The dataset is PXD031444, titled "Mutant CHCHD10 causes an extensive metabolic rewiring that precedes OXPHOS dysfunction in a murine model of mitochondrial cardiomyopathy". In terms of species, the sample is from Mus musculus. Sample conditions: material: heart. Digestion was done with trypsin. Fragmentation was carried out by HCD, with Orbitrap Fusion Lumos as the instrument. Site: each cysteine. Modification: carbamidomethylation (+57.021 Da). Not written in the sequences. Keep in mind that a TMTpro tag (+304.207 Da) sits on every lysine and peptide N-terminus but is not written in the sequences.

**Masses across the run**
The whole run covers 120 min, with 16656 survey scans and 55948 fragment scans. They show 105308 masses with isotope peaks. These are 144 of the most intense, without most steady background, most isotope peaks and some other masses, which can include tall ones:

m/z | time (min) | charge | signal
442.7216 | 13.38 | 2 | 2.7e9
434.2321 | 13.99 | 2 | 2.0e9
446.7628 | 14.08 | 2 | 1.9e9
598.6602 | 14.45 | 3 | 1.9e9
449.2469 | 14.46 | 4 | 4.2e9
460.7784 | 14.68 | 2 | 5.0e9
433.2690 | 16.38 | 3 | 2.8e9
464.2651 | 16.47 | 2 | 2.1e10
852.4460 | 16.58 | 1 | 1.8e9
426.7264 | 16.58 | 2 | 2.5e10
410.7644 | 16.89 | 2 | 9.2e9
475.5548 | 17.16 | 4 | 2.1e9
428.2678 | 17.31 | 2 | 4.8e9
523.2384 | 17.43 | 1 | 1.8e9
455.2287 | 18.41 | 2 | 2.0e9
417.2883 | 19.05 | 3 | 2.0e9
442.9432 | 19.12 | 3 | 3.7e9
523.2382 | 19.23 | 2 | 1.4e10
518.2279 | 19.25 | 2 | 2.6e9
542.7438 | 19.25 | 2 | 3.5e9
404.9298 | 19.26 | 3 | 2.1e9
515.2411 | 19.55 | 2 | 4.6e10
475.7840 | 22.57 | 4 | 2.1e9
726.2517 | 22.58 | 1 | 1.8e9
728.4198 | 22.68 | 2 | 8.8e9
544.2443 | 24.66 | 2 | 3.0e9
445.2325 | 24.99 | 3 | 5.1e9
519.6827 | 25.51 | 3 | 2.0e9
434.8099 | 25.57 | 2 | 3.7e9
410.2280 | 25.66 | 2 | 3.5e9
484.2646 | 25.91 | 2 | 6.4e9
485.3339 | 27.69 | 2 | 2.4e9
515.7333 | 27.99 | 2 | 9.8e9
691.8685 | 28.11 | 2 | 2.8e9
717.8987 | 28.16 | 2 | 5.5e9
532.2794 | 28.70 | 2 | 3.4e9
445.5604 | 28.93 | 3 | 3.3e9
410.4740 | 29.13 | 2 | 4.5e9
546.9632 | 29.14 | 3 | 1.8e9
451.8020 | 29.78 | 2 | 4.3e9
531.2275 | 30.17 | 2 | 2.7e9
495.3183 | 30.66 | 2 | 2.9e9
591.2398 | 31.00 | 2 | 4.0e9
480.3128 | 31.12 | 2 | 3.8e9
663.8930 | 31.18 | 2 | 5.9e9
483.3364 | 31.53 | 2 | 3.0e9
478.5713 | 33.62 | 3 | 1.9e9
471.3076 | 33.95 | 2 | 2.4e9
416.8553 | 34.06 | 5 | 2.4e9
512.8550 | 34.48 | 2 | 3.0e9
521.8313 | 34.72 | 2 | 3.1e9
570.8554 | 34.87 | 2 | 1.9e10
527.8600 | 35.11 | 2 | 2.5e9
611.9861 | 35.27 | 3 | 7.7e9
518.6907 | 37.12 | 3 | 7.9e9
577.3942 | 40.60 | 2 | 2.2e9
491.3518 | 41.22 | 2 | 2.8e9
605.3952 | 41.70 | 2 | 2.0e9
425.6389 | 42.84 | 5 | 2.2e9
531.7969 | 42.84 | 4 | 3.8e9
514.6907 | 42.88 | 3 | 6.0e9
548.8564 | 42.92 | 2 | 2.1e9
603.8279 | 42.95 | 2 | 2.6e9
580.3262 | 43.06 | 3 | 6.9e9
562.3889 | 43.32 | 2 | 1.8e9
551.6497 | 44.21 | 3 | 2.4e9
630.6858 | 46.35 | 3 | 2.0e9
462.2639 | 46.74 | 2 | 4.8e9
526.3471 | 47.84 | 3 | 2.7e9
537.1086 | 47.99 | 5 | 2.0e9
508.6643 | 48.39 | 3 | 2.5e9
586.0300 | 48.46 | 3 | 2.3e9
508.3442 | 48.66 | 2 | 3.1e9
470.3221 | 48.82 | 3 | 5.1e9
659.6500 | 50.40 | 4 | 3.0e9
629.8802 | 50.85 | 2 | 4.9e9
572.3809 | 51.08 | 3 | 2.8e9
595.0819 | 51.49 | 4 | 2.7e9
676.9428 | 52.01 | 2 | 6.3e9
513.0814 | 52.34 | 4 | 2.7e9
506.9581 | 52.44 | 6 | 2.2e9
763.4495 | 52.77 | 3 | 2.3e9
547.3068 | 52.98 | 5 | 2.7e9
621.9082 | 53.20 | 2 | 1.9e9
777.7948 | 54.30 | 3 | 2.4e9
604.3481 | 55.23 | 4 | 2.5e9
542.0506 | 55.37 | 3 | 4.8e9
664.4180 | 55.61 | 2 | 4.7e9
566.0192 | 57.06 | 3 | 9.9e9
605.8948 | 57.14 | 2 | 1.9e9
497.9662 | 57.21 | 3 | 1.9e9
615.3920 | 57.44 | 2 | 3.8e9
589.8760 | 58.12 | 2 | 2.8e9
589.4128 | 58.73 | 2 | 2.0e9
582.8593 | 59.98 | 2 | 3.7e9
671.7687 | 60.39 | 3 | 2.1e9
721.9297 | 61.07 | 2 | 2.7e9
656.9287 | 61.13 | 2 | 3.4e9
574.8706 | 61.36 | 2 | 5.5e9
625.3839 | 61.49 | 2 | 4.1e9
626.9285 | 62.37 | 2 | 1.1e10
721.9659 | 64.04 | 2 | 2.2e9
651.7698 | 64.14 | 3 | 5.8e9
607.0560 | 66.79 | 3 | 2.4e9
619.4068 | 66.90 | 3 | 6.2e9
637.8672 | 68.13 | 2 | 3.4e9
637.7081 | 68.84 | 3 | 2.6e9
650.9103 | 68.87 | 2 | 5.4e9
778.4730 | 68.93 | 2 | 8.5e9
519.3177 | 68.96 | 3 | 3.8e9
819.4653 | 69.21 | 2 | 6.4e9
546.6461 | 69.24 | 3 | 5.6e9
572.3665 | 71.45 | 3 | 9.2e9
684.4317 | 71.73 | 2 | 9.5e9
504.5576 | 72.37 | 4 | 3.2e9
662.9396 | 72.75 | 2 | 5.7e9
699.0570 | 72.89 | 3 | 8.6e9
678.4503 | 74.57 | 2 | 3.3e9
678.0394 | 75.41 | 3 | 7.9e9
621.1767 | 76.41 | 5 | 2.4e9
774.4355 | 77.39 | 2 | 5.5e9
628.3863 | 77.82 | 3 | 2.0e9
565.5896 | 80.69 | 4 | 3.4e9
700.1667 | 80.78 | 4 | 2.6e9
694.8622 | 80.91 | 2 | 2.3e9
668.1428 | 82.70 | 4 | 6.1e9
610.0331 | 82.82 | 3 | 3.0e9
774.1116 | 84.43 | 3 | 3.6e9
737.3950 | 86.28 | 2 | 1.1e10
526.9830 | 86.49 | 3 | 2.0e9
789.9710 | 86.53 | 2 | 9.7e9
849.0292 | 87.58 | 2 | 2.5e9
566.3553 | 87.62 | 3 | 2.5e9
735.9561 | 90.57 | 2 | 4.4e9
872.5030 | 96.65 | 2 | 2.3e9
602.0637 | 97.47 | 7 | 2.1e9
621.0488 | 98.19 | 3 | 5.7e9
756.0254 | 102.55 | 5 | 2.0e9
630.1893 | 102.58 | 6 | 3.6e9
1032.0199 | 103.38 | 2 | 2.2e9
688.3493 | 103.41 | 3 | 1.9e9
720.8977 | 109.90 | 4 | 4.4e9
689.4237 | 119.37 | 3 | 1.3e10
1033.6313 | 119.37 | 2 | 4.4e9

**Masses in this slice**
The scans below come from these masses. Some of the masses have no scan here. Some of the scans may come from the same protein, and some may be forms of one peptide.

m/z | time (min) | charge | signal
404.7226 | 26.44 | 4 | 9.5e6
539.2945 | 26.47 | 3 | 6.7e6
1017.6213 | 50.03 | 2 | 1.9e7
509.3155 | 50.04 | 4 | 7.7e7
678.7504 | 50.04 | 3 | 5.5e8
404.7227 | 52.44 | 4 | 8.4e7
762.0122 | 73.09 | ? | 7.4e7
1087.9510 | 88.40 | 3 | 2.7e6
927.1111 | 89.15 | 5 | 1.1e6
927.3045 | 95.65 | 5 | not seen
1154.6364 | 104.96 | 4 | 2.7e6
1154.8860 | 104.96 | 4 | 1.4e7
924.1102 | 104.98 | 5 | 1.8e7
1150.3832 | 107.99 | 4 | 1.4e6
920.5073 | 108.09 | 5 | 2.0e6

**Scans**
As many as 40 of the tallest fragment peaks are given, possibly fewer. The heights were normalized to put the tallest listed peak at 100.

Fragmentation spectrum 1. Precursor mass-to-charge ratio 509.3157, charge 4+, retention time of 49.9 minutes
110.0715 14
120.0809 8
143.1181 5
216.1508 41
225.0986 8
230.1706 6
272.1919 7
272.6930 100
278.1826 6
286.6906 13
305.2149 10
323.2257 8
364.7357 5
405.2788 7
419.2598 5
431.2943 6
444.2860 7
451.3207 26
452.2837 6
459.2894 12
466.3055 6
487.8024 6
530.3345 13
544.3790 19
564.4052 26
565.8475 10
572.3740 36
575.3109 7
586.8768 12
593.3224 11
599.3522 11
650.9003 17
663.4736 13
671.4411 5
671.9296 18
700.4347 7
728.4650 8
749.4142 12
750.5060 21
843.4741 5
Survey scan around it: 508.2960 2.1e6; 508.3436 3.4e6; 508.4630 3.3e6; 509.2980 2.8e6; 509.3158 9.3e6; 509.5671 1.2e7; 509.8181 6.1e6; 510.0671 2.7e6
Candidate peptides:
1) NSSVGLIQLNRPK | high
Ions assigned: 451.3207 y1, 466.3055 y5^2+, 530.3345 y6^2+, 586.8768 y7^2+, 671.9296 y9^2+, 419.2598 b1, 593.3224 b3, 749.4142 b5, 575.3109 b3-H2O, 305.2149 cleaved tag

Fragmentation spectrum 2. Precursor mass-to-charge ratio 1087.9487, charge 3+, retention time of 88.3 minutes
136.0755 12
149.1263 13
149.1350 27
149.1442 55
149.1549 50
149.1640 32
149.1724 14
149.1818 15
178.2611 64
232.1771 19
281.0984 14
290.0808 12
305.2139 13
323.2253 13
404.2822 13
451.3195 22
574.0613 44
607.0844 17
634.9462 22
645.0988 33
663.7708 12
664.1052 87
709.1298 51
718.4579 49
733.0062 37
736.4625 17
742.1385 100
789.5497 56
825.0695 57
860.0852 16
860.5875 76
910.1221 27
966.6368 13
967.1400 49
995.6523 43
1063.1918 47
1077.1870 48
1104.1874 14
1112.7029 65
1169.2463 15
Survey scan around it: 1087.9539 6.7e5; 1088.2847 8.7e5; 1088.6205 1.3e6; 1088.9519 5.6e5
Candidate peptides:
1) VKKPVIAAVNGYALGGGCELAMM | high
Ions assigned: 281.0984 y2, 404.2822 b1, 634.9462 b3^2+, 733.0062 b5^2+, 789.5497 b6^2+, 825.0695 b7^2+, 860.5875 b8^2+, 910.1221 b9^2+, 967.1400 b10^2+, 995.6523 b11^2+, 1077.1870 b12^2+, 1112.7029 b13^2+, 1169.2463 b14^2+, 1104.1874 b13-NH3^2+, 136.0755 Imm-Y, 305.2139 cleaved tag

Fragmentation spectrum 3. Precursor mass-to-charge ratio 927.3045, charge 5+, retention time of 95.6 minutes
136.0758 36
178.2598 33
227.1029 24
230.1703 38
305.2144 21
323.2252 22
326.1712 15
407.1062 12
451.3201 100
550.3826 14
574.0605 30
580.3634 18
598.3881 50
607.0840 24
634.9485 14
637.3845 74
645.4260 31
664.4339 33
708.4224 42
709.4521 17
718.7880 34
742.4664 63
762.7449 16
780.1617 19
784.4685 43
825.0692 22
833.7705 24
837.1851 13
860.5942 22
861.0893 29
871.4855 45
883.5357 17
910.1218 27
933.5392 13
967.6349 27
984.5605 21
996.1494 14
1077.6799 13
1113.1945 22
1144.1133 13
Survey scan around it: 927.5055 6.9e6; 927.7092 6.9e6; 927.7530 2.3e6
Relative to scan 2, the neutral mass is about 1370.66 Da heavier. Shared peaks include scan 2's b3^2+, b7^2+, b8^2+ and b9^2+.
Candidate peptides:
1) VKKPVIAAVN(deam)GYALGGGCELAMM(ox)CDIIYAGEK | low
2) VKKPVIAAVN(deam)GYALGGGCELAM(ox)MCDIIYAGEK | low
Ions assigned (first sequence): 451.3201 y1, 580.3634 y2, 637.3845 y3, 708.4224 y4, 871.4855 y5, 984.5605 y6, 634.9485 b3^2+, 825.0692 b7^2+, 550.3826 b7^3+, 860.5942 b8^2+, 574.0605 b8^3+, 910.1218 b9^2+, 607.0840 b9^3+, 967.6349 b10^2+, 645.4260 b10^3+, 996.1494 b11^2+, 664.4339 b11^3+, 1077.6799 b12^2+, 718.7880 b12^3+, 1113.1945 b13^2+, 742.4664 b13^3+, 780.1617 b14^3+, 837.1851 b17^3+, 933.5392 b19^3+, 136.0758 Imm-Y, 305.2144 cleaved tag, 861.0893 b8^2+ iso1

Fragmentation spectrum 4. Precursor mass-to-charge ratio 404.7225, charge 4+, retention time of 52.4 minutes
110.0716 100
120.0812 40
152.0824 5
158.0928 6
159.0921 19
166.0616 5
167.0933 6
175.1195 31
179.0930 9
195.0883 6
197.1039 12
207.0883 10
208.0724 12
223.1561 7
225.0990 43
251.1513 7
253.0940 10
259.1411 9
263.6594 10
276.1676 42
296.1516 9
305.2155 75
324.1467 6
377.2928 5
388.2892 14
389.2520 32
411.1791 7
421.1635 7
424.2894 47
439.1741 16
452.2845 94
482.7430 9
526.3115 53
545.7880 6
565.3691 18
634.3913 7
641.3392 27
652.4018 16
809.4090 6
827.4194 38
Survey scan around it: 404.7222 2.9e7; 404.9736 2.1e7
Candidate peptides:
1) FLSHWDHITR | high
Ions assigned: 175.1195 y1, 276.1676 y2, 389.2520 y3, 526.3115 y4, 263.6594 y4^2+, 641.3392 y5, 827.4194 y6, 482.7430 y7^2+, 452.2845 b1, 565.3691 b2, 652.4018 b3, 545.7880 b6^2+, 158.0928 y1-NH3, 259.1411 y2-NH3, 809.4090 y6-H2O, 634.3913 b3-H2O, 424.2894 a1, 197.1039 int. SH-CO, 207.0883 int. SH-H2O, 223.1561 int. HI-CO, 225.0990 int. SH, 251.1513 int. HI, 253.0940 int. DH, 296.1516 int. HW-CO, 324.1467 int. HW, 411.1791 int. SHW, 439.1741 int. HWD, 110.0716 Imm-H, 120.0812 Imm-F, 159.0921 Imm-W, 305.2155 cleaved tag

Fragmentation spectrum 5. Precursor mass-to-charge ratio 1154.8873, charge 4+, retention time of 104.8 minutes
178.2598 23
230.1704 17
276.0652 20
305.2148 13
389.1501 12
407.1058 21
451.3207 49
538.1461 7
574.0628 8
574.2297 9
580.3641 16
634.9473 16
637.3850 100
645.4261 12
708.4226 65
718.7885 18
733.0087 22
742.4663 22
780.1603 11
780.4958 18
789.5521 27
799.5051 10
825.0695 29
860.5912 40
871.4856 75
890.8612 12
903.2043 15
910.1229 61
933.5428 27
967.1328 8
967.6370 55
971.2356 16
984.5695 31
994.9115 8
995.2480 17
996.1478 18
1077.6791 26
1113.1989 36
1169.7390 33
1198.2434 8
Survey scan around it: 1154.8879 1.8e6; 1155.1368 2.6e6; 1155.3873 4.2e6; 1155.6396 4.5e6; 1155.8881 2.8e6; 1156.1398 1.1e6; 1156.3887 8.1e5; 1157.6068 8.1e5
Against scan 2, this peptide measures about 1354.70 Da heavier. The peaks in common include that scan's b3^2+, b5^2+, b6^2+, b7^2+, b8^2+ and b9^2+.
Candidate peptides:
1) VKKPVIAAVN(deam)GYALGGGCELAMMCDIIYAGEK | high
Ions assigned: 451.3207 y1, 580.3641 y2, 637.3850 y3, 708.4226 y4, 871.4856 y5, 984.5695 y6, 634.9473 b3^2+, 733.0087 b5^2+, 789.5521 b6^2+, 825.0695 b7^2+, 860.5912 b8^2+, 574.0628 b8^3+, 910.1229 b9^2+, 967.6370 b10^2+, 645.4261 b10^3+, 996.1478 b11^2+, 1077.6791 b12^2+, 718.7885 b12^3+, 1113.1989 b13^2+, 742.4663 b13^3+, 1169.7390 b14^2+, 780.1603 b14^3+, 1198.2434 b15^2+, 933.5428 b19^3+, 971.2356 b20^3+, 994.9115 b21^3+, 276.0652 int. CD, 389.1501 int. CDI, 407.1058 int. MCD, 538.1461 int. MMCD, 305.2148 cleaved tag, 780.4958 b14^3+ iso1, 995.2480 b21^3+ iso1

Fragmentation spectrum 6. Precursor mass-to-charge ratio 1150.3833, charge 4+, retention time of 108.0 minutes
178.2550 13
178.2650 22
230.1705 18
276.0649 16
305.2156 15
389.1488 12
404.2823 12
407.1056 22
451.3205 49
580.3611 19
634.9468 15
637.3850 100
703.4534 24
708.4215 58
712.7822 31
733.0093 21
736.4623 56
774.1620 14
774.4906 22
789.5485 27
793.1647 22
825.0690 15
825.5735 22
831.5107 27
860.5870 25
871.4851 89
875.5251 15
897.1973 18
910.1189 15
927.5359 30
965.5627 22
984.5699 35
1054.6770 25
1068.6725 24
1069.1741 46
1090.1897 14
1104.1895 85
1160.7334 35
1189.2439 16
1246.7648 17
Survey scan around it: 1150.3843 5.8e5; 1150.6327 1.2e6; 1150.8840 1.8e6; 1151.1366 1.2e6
Relative to scan 5, this peptide measures about 18.02 Da lighter. Recurring here: that scan's b8^2+, b9^2+, y1, y2, y3, y4, y5 and y6. Shifted by that mass, divided by the ion's charge: scan 5's b12^2+ to 1068.6725, b12^3+ to 712.7822, b13^2+ to 1104.1895, b13^3+ to 736.4623, b14^2+ to 1160.7334.
Candidate peptides:
1) VKKPVIAAVN(-nh3)GYALGGGCELAMMCDIIYAGEK | medium
Ions assigned: 451.3205 y1, 580.3611 y2, 637.3850 y3, 708.4215 y4, 871.4851 y5, 984.5699 y6, 404.2823 b1, 634.9468 b3^2+, 733.0093 b5^2+, 789.5485 b6^2+, 825.0690 b7^2+, 860.5870 b8^2+, 910.1189 b9^2+, 1068.6725 b12^2+, 712.7822 b12^3+, 1104.1895 b13^2+, 736.4623 b13^3+, 1160.7334 b14^2+, 774.1620 b14^3+, 1189.2439 b15^2+, 793.1647 b15^3+, 927.5359 b19^3+, 276.0649 int. CD, 389.1488 int. CDI, 407.1056 int. MCD, 305.2156 cleaved tag, 774.4906 b14^3+ iso1, 825.5735 b7^2+ iso1, 1069.1741 b12^2+ iso1

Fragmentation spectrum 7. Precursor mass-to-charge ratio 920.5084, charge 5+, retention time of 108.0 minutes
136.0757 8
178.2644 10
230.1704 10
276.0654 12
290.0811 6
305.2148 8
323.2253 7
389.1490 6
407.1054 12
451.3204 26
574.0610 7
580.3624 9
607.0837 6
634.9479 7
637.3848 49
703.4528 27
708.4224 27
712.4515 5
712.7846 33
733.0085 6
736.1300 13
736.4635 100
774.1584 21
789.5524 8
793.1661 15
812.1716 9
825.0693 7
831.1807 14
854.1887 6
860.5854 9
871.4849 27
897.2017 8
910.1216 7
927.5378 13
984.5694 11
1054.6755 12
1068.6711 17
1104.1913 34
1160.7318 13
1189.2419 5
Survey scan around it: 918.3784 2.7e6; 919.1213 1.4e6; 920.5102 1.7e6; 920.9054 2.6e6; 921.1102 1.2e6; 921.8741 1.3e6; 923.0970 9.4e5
Compared with scan 5, the neutral mass is about 18.01 Da lighter. Shared peaks include that scan's b8^3+, b9^2+, y1, y2, y3, y4, y5 and y6. Moved by the same mass, divided by the ion's charge: scan 5's b12^2+ to 1068.6711, b12^3+ to 712.7846, b13^2+ to 1104.1913, b13^3+ to 736.4635, b14^2+ to 1160.7318.
Candidate peptides:
1) VKKPVIAAVN(-nh3)GYALGGGCELAMMCDIIYAGEK | medium
Ions assigned: 451.3204 y1, 580.3624 y2, 637.3848 y3, 708.4224 y4, 871.4849 y5, 984.5694 y6, 634.9479 b3^2+, 733.0085 b5^2+, 789.5524 b6^2+, 825.0693 b7^2+, 860.5854 b8^2+, 574.0610 b8^3+, 910.1216 b9^2+, 607.0837 b9^3+, 1068.6711 b12^2+, 712.7846 b12^3+, 1104.1913 b13^2+, 736.4635 b13^3+, 1160.7318 b14^2+, 774.1584 b14^3+, 1189.2419 b15^2+, 793.1661 b15^3+, 812.1716 b16^3+, 831.1807 b17^3+, 927.5378 b19^3+, 276.0654 int. CD, 290.0811 int. CE, 389.1490 int. CDI, 407.1054 int. MCD, 136.0757 Imm-Y, 305.2148 cleaved tag

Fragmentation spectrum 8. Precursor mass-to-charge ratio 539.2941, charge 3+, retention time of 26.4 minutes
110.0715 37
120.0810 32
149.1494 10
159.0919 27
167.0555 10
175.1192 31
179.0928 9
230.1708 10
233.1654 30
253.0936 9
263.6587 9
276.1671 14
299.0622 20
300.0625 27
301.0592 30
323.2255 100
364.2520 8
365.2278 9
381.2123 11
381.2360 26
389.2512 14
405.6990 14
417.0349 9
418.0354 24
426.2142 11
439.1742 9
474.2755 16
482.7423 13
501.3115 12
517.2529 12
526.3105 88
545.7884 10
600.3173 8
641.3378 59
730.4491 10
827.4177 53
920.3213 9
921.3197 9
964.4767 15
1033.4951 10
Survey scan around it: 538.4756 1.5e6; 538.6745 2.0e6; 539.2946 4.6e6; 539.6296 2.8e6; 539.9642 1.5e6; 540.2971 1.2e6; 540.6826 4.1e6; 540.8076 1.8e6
The same neutral mass as scan 4, at another charge, but 26 min earlier. Recurring here: that scan's y1, y2, y3, y4, y4^2+, y5, y6 and y7^2+.
Candidate peptides:
1) FLSHWDHITR | high
Ions assigned: 175.1192 y1, 276.1671 y2, 389.2512 y3, 526.3105 y4, 263.6587 y4^2+, 641.3378 y5, 827.4177 y6, 964.4767 y7, 482.7423 y7^2+, 545.7884 b6^2+, 405.6990 y6-NH3^2+, 1033.4951 y8-H2O, 517.2529 y8-H2O^2+, 253.0936 int. DH, 439.1742 int. HWD, 110.0715 Imm-H, 120.0810 Imm-F, 159.0919 Imm-W

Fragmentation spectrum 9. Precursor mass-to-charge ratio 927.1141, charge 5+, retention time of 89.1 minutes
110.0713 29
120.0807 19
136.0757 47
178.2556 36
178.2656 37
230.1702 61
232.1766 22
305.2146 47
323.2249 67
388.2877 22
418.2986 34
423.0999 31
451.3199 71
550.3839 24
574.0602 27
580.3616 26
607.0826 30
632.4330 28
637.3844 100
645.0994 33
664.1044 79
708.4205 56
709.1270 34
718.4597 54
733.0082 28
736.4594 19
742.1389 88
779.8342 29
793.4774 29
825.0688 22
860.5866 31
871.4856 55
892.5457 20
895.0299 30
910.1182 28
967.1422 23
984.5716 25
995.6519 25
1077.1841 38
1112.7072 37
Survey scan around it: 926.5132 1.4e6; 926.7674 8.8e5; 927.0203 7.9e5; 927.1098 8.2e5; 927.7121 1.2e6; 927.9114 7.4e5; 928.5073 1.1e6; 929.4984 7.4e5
Candidate peptides:
1) VKKPVIAAVNGYALGGGCELAMM(ox)CDIIYAGEK | low
2) VKKPVIAAVNGYALGGGCELAM(ox)MCDIIYAGEK | low
Ions assigned (first sequence): 451.3199 y1, 580.3616 y2, 637.3844 y3, 708.4205 y4, 871.4856 y5, 984.5716 y6, 733.0082 b5^2+, 825.0688 b7^2+, 550.3839 b7^3+, 860.5866 b8^2+, 574.0602 b8^3+, 910.1182 b9^2+, 607.0826 b9^3+, 967.1422 b10^2+, 645.0994 b10^3+, 995.6519 b11^2+, 664.1044 b11^3+, 1077.1841 b12^2+, 718.4597 b12^3+, 1112.7072 b13^2+, 742.1389 b13^3+, 779.8342 b14^3+, 423.0999 int. M(ox)CD, 136.0757 Imm-Y, 305.2146 cleaved tag

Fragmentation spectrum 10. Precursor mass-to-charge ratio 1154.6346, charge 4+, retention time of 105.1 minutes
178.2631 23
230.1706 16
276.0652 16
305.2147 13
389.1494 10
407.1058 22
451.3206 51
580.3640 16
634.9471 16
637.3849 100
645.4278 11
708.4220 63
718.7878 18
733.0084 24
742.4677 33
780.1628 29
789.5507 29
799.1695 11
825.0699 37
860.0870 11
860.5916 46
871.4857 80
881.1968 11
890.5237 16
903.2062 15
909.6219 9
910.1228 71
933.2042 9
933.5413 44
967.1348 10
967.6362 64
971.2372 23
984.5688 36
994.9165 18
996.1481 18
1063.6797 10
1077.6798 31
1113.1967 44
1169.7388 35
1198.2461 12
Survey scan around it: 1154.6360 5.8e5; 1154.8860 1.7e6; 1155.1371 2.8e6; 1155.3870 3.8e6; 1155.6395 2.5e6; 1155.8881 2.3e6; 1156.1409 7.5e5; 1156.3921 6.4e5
Against scan 5, the neutral mass is about 1.01 Da lighter. Shared peaks include scan 5's b8^2+, b9^2+, y1, y2, y3, y4, y5 and y6. Shifted by that mass, divided by the ion's charge: scan 5's b10^2+ to 967.1348.
Candidate peptides:
1) VKKPVIAAVNGYALGGGCELAMMCDIIYAGEK | fairly high
Ions assigned: 451.3206 y1, 580.3640 y2, 637.3849 y3, 708.4220 y4, 871.4857 y5, 984.5688 y6, 634.9471 b3^2+, 733.0084 b5^2+, 789.5507 b6^2+, 825.0699 b7^2+, 860.5916 b8^2+, 910.1228 b9^2+, 967.1348 b10^2+, 276.0652 int. CD, 389.1494 int. CDI, 407.1058 int. MCD, 305.2147 cleaved tag

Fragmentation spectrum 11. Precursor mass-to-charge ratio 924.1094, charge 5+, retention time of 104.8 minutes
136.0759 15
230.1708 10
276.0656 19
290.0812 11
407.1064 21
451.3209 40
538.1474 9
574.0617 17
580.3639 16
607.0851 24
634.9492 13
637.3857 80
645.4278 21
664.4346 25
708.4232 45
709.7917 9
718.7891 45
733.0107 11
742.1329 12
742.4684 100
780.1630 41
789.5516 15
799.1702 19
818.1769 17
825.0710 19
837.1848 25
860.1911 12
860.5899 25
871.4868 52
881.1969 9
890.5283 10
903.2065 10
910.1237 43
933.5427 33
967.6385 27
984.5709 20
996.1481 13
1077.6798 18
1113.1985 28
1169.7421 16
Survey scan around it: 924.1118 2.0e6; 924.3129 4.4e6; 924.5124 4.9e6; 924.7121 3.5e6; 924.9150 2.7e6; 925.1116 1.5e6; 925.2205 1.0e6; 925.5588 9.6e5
Same neutral mass as scan 5, at another charge and at about the same time. The peaks in common include scan 5's b14^3+, b19^3+, y1, y2, y3, y4, y5 and y6.
Candidate peptides:
1) VKKPVIAAVN(deam)GYALGGGCELAMMCDIIYAGEK | high
Ions assigned: 451.3209 y1, 580.3639 y2, 637.3857 y3, 708.4232 y4, 871.4868 y5, 984.5709 y6, 634.9492 b3^2+, 733.0107 b5^2+, 789.5516 b6^2+, 825.0710 b7^2+, 860.5899 b8^2+, 574.0617 b8^3+, 910.1237 b9^2+, 607.0851 b9^3+, 967.6385 b10^2+, 645.4278 b10^3+, 996.1481 b11^2+, 664.4346 b11^3+, 1077.6798 b12^2+, 718.7891 b12^3+, 1113.1985 b13^2+, 742.4684 b13^3+, 1169.7421 b14^2+, 780.1630 b14^3+, 799.1702 b15^3+, 818.1769 b16^3+, 837.1848 b17^3+, 890.5283 b18^3+, 933.5427 b19^3+, 276.0656 int. CD, 290.0812 int. CE, 407.1064 int. MCD, 538.1474 int. MMCD, 136.0759 Imm-Y

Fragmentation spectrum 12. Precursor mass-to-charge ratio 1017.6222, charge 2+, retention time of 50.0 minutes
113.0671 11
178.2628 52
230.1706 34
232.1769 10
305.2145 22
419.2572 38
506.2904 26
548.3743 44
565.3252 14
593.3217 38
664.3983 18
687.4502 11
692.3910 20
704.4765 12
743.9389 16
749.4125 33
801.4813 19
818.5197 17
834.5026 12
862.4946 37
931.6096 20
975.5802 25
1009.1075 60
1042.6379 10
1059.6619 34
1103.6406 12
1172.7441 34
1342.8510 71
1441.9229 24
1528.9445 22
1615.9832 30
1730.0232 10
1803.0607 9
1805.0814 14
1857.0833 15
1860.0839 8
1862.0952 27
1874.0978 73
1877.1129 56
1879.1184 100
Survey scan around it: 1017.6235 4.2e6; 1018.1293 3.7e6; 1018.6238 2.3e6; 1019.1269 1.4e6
Same neutral mass as scan 1, at another charge and at about the same time. Recurring here: that scan's b1, b3 and b5.
Candidate peptides:
1) NSSVGLIQLNRPK | high
Ions assigned: 548.3743 y2, 704.4765 y3, 818.5197 y4, 931.6096 y5, 1059.6619 y6, 1172.7441 y7, 1342.8510 y9, 1441.9229 y10, 1528.9445 y11, 1615.9832 y12, 419.2572 b1, 506.2904 b2, 593.3217 b3, 692.3910 b4, 749.4125 b5, 862.4946 b6, 975.5802 b7, 1103.6406 b8, 743.9389 b11^2+, 687.4502 y3-NH3, 1042.6379 y6-NH3, 565.3252 a3, 664.3983 a4, 834.5026 a6, 1009.1075 p-NH3^2+, 305.2145 cleaved tag

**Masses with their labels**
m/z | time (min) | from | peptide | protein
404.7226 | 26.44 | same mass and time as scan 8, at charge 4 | FLSHWDHITR | Echs1
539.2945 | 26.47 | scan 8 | FLSHWDHITR | Echs1
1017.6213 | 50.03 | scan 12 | NSSVGLIQLNRPK | Echs1
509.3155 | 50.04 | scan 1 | NSSVGLIQLNRPK | Echs1
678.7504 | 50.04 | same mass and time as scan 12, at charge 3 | NSSVGLIQLNRPK | Echs1
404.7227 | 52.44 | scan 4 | FLSHWDHITR | Echs1
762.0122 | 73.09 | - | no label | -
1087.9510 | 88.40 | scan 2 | VKKPVIAAVNGYALGGGCELAMM | Echs1
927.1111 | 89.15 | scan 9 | VKKPVIAAVNGYALGGGCELAMM(ox)CDIIYAGEK (site uncertain) | Echs1
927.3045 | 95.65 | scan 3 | VKKPVIAAVN(deam)GYALGGGCELAMM(ox)CDIIYAGEK (site uncertain) | Echs1
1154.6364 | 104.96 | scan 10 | VKKPVIAAVNGYALGGGCELAMMCDIIYAGEK | Echs1
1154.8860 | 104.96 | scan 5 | VKKPVIAAVN(deam)GYALGGGCELAMMCDIIYAGEK | Echs1
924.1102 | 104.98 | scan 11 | VKKPVIAAVN(deam)GYALGGGCELAMMCDIIYAGEK | Echs1
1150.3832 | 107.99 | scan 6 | VKKPVIAAVN(-nh3)GYALGGGCELAMMCDIIYAGEK (uncertain) | Echs1, if the peptide is right
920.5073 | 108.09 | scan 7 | VKKPVIAAVN(-nh3)GYALGGGCELAMMCDIIYAGEK (uncertain) | Echs1, if the peptide is right

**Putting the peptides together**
- Scans 1, 2, 3, 4, 5, 8, 9, 10, 11 and 12: 4 peptides of Enoyl-CoA hydratase, mitochondrial (Echs1, Q8BH95). These scans cover residues 44-56 and 116-157 of its 290 residues. Scans 6 and 7 may belong here too.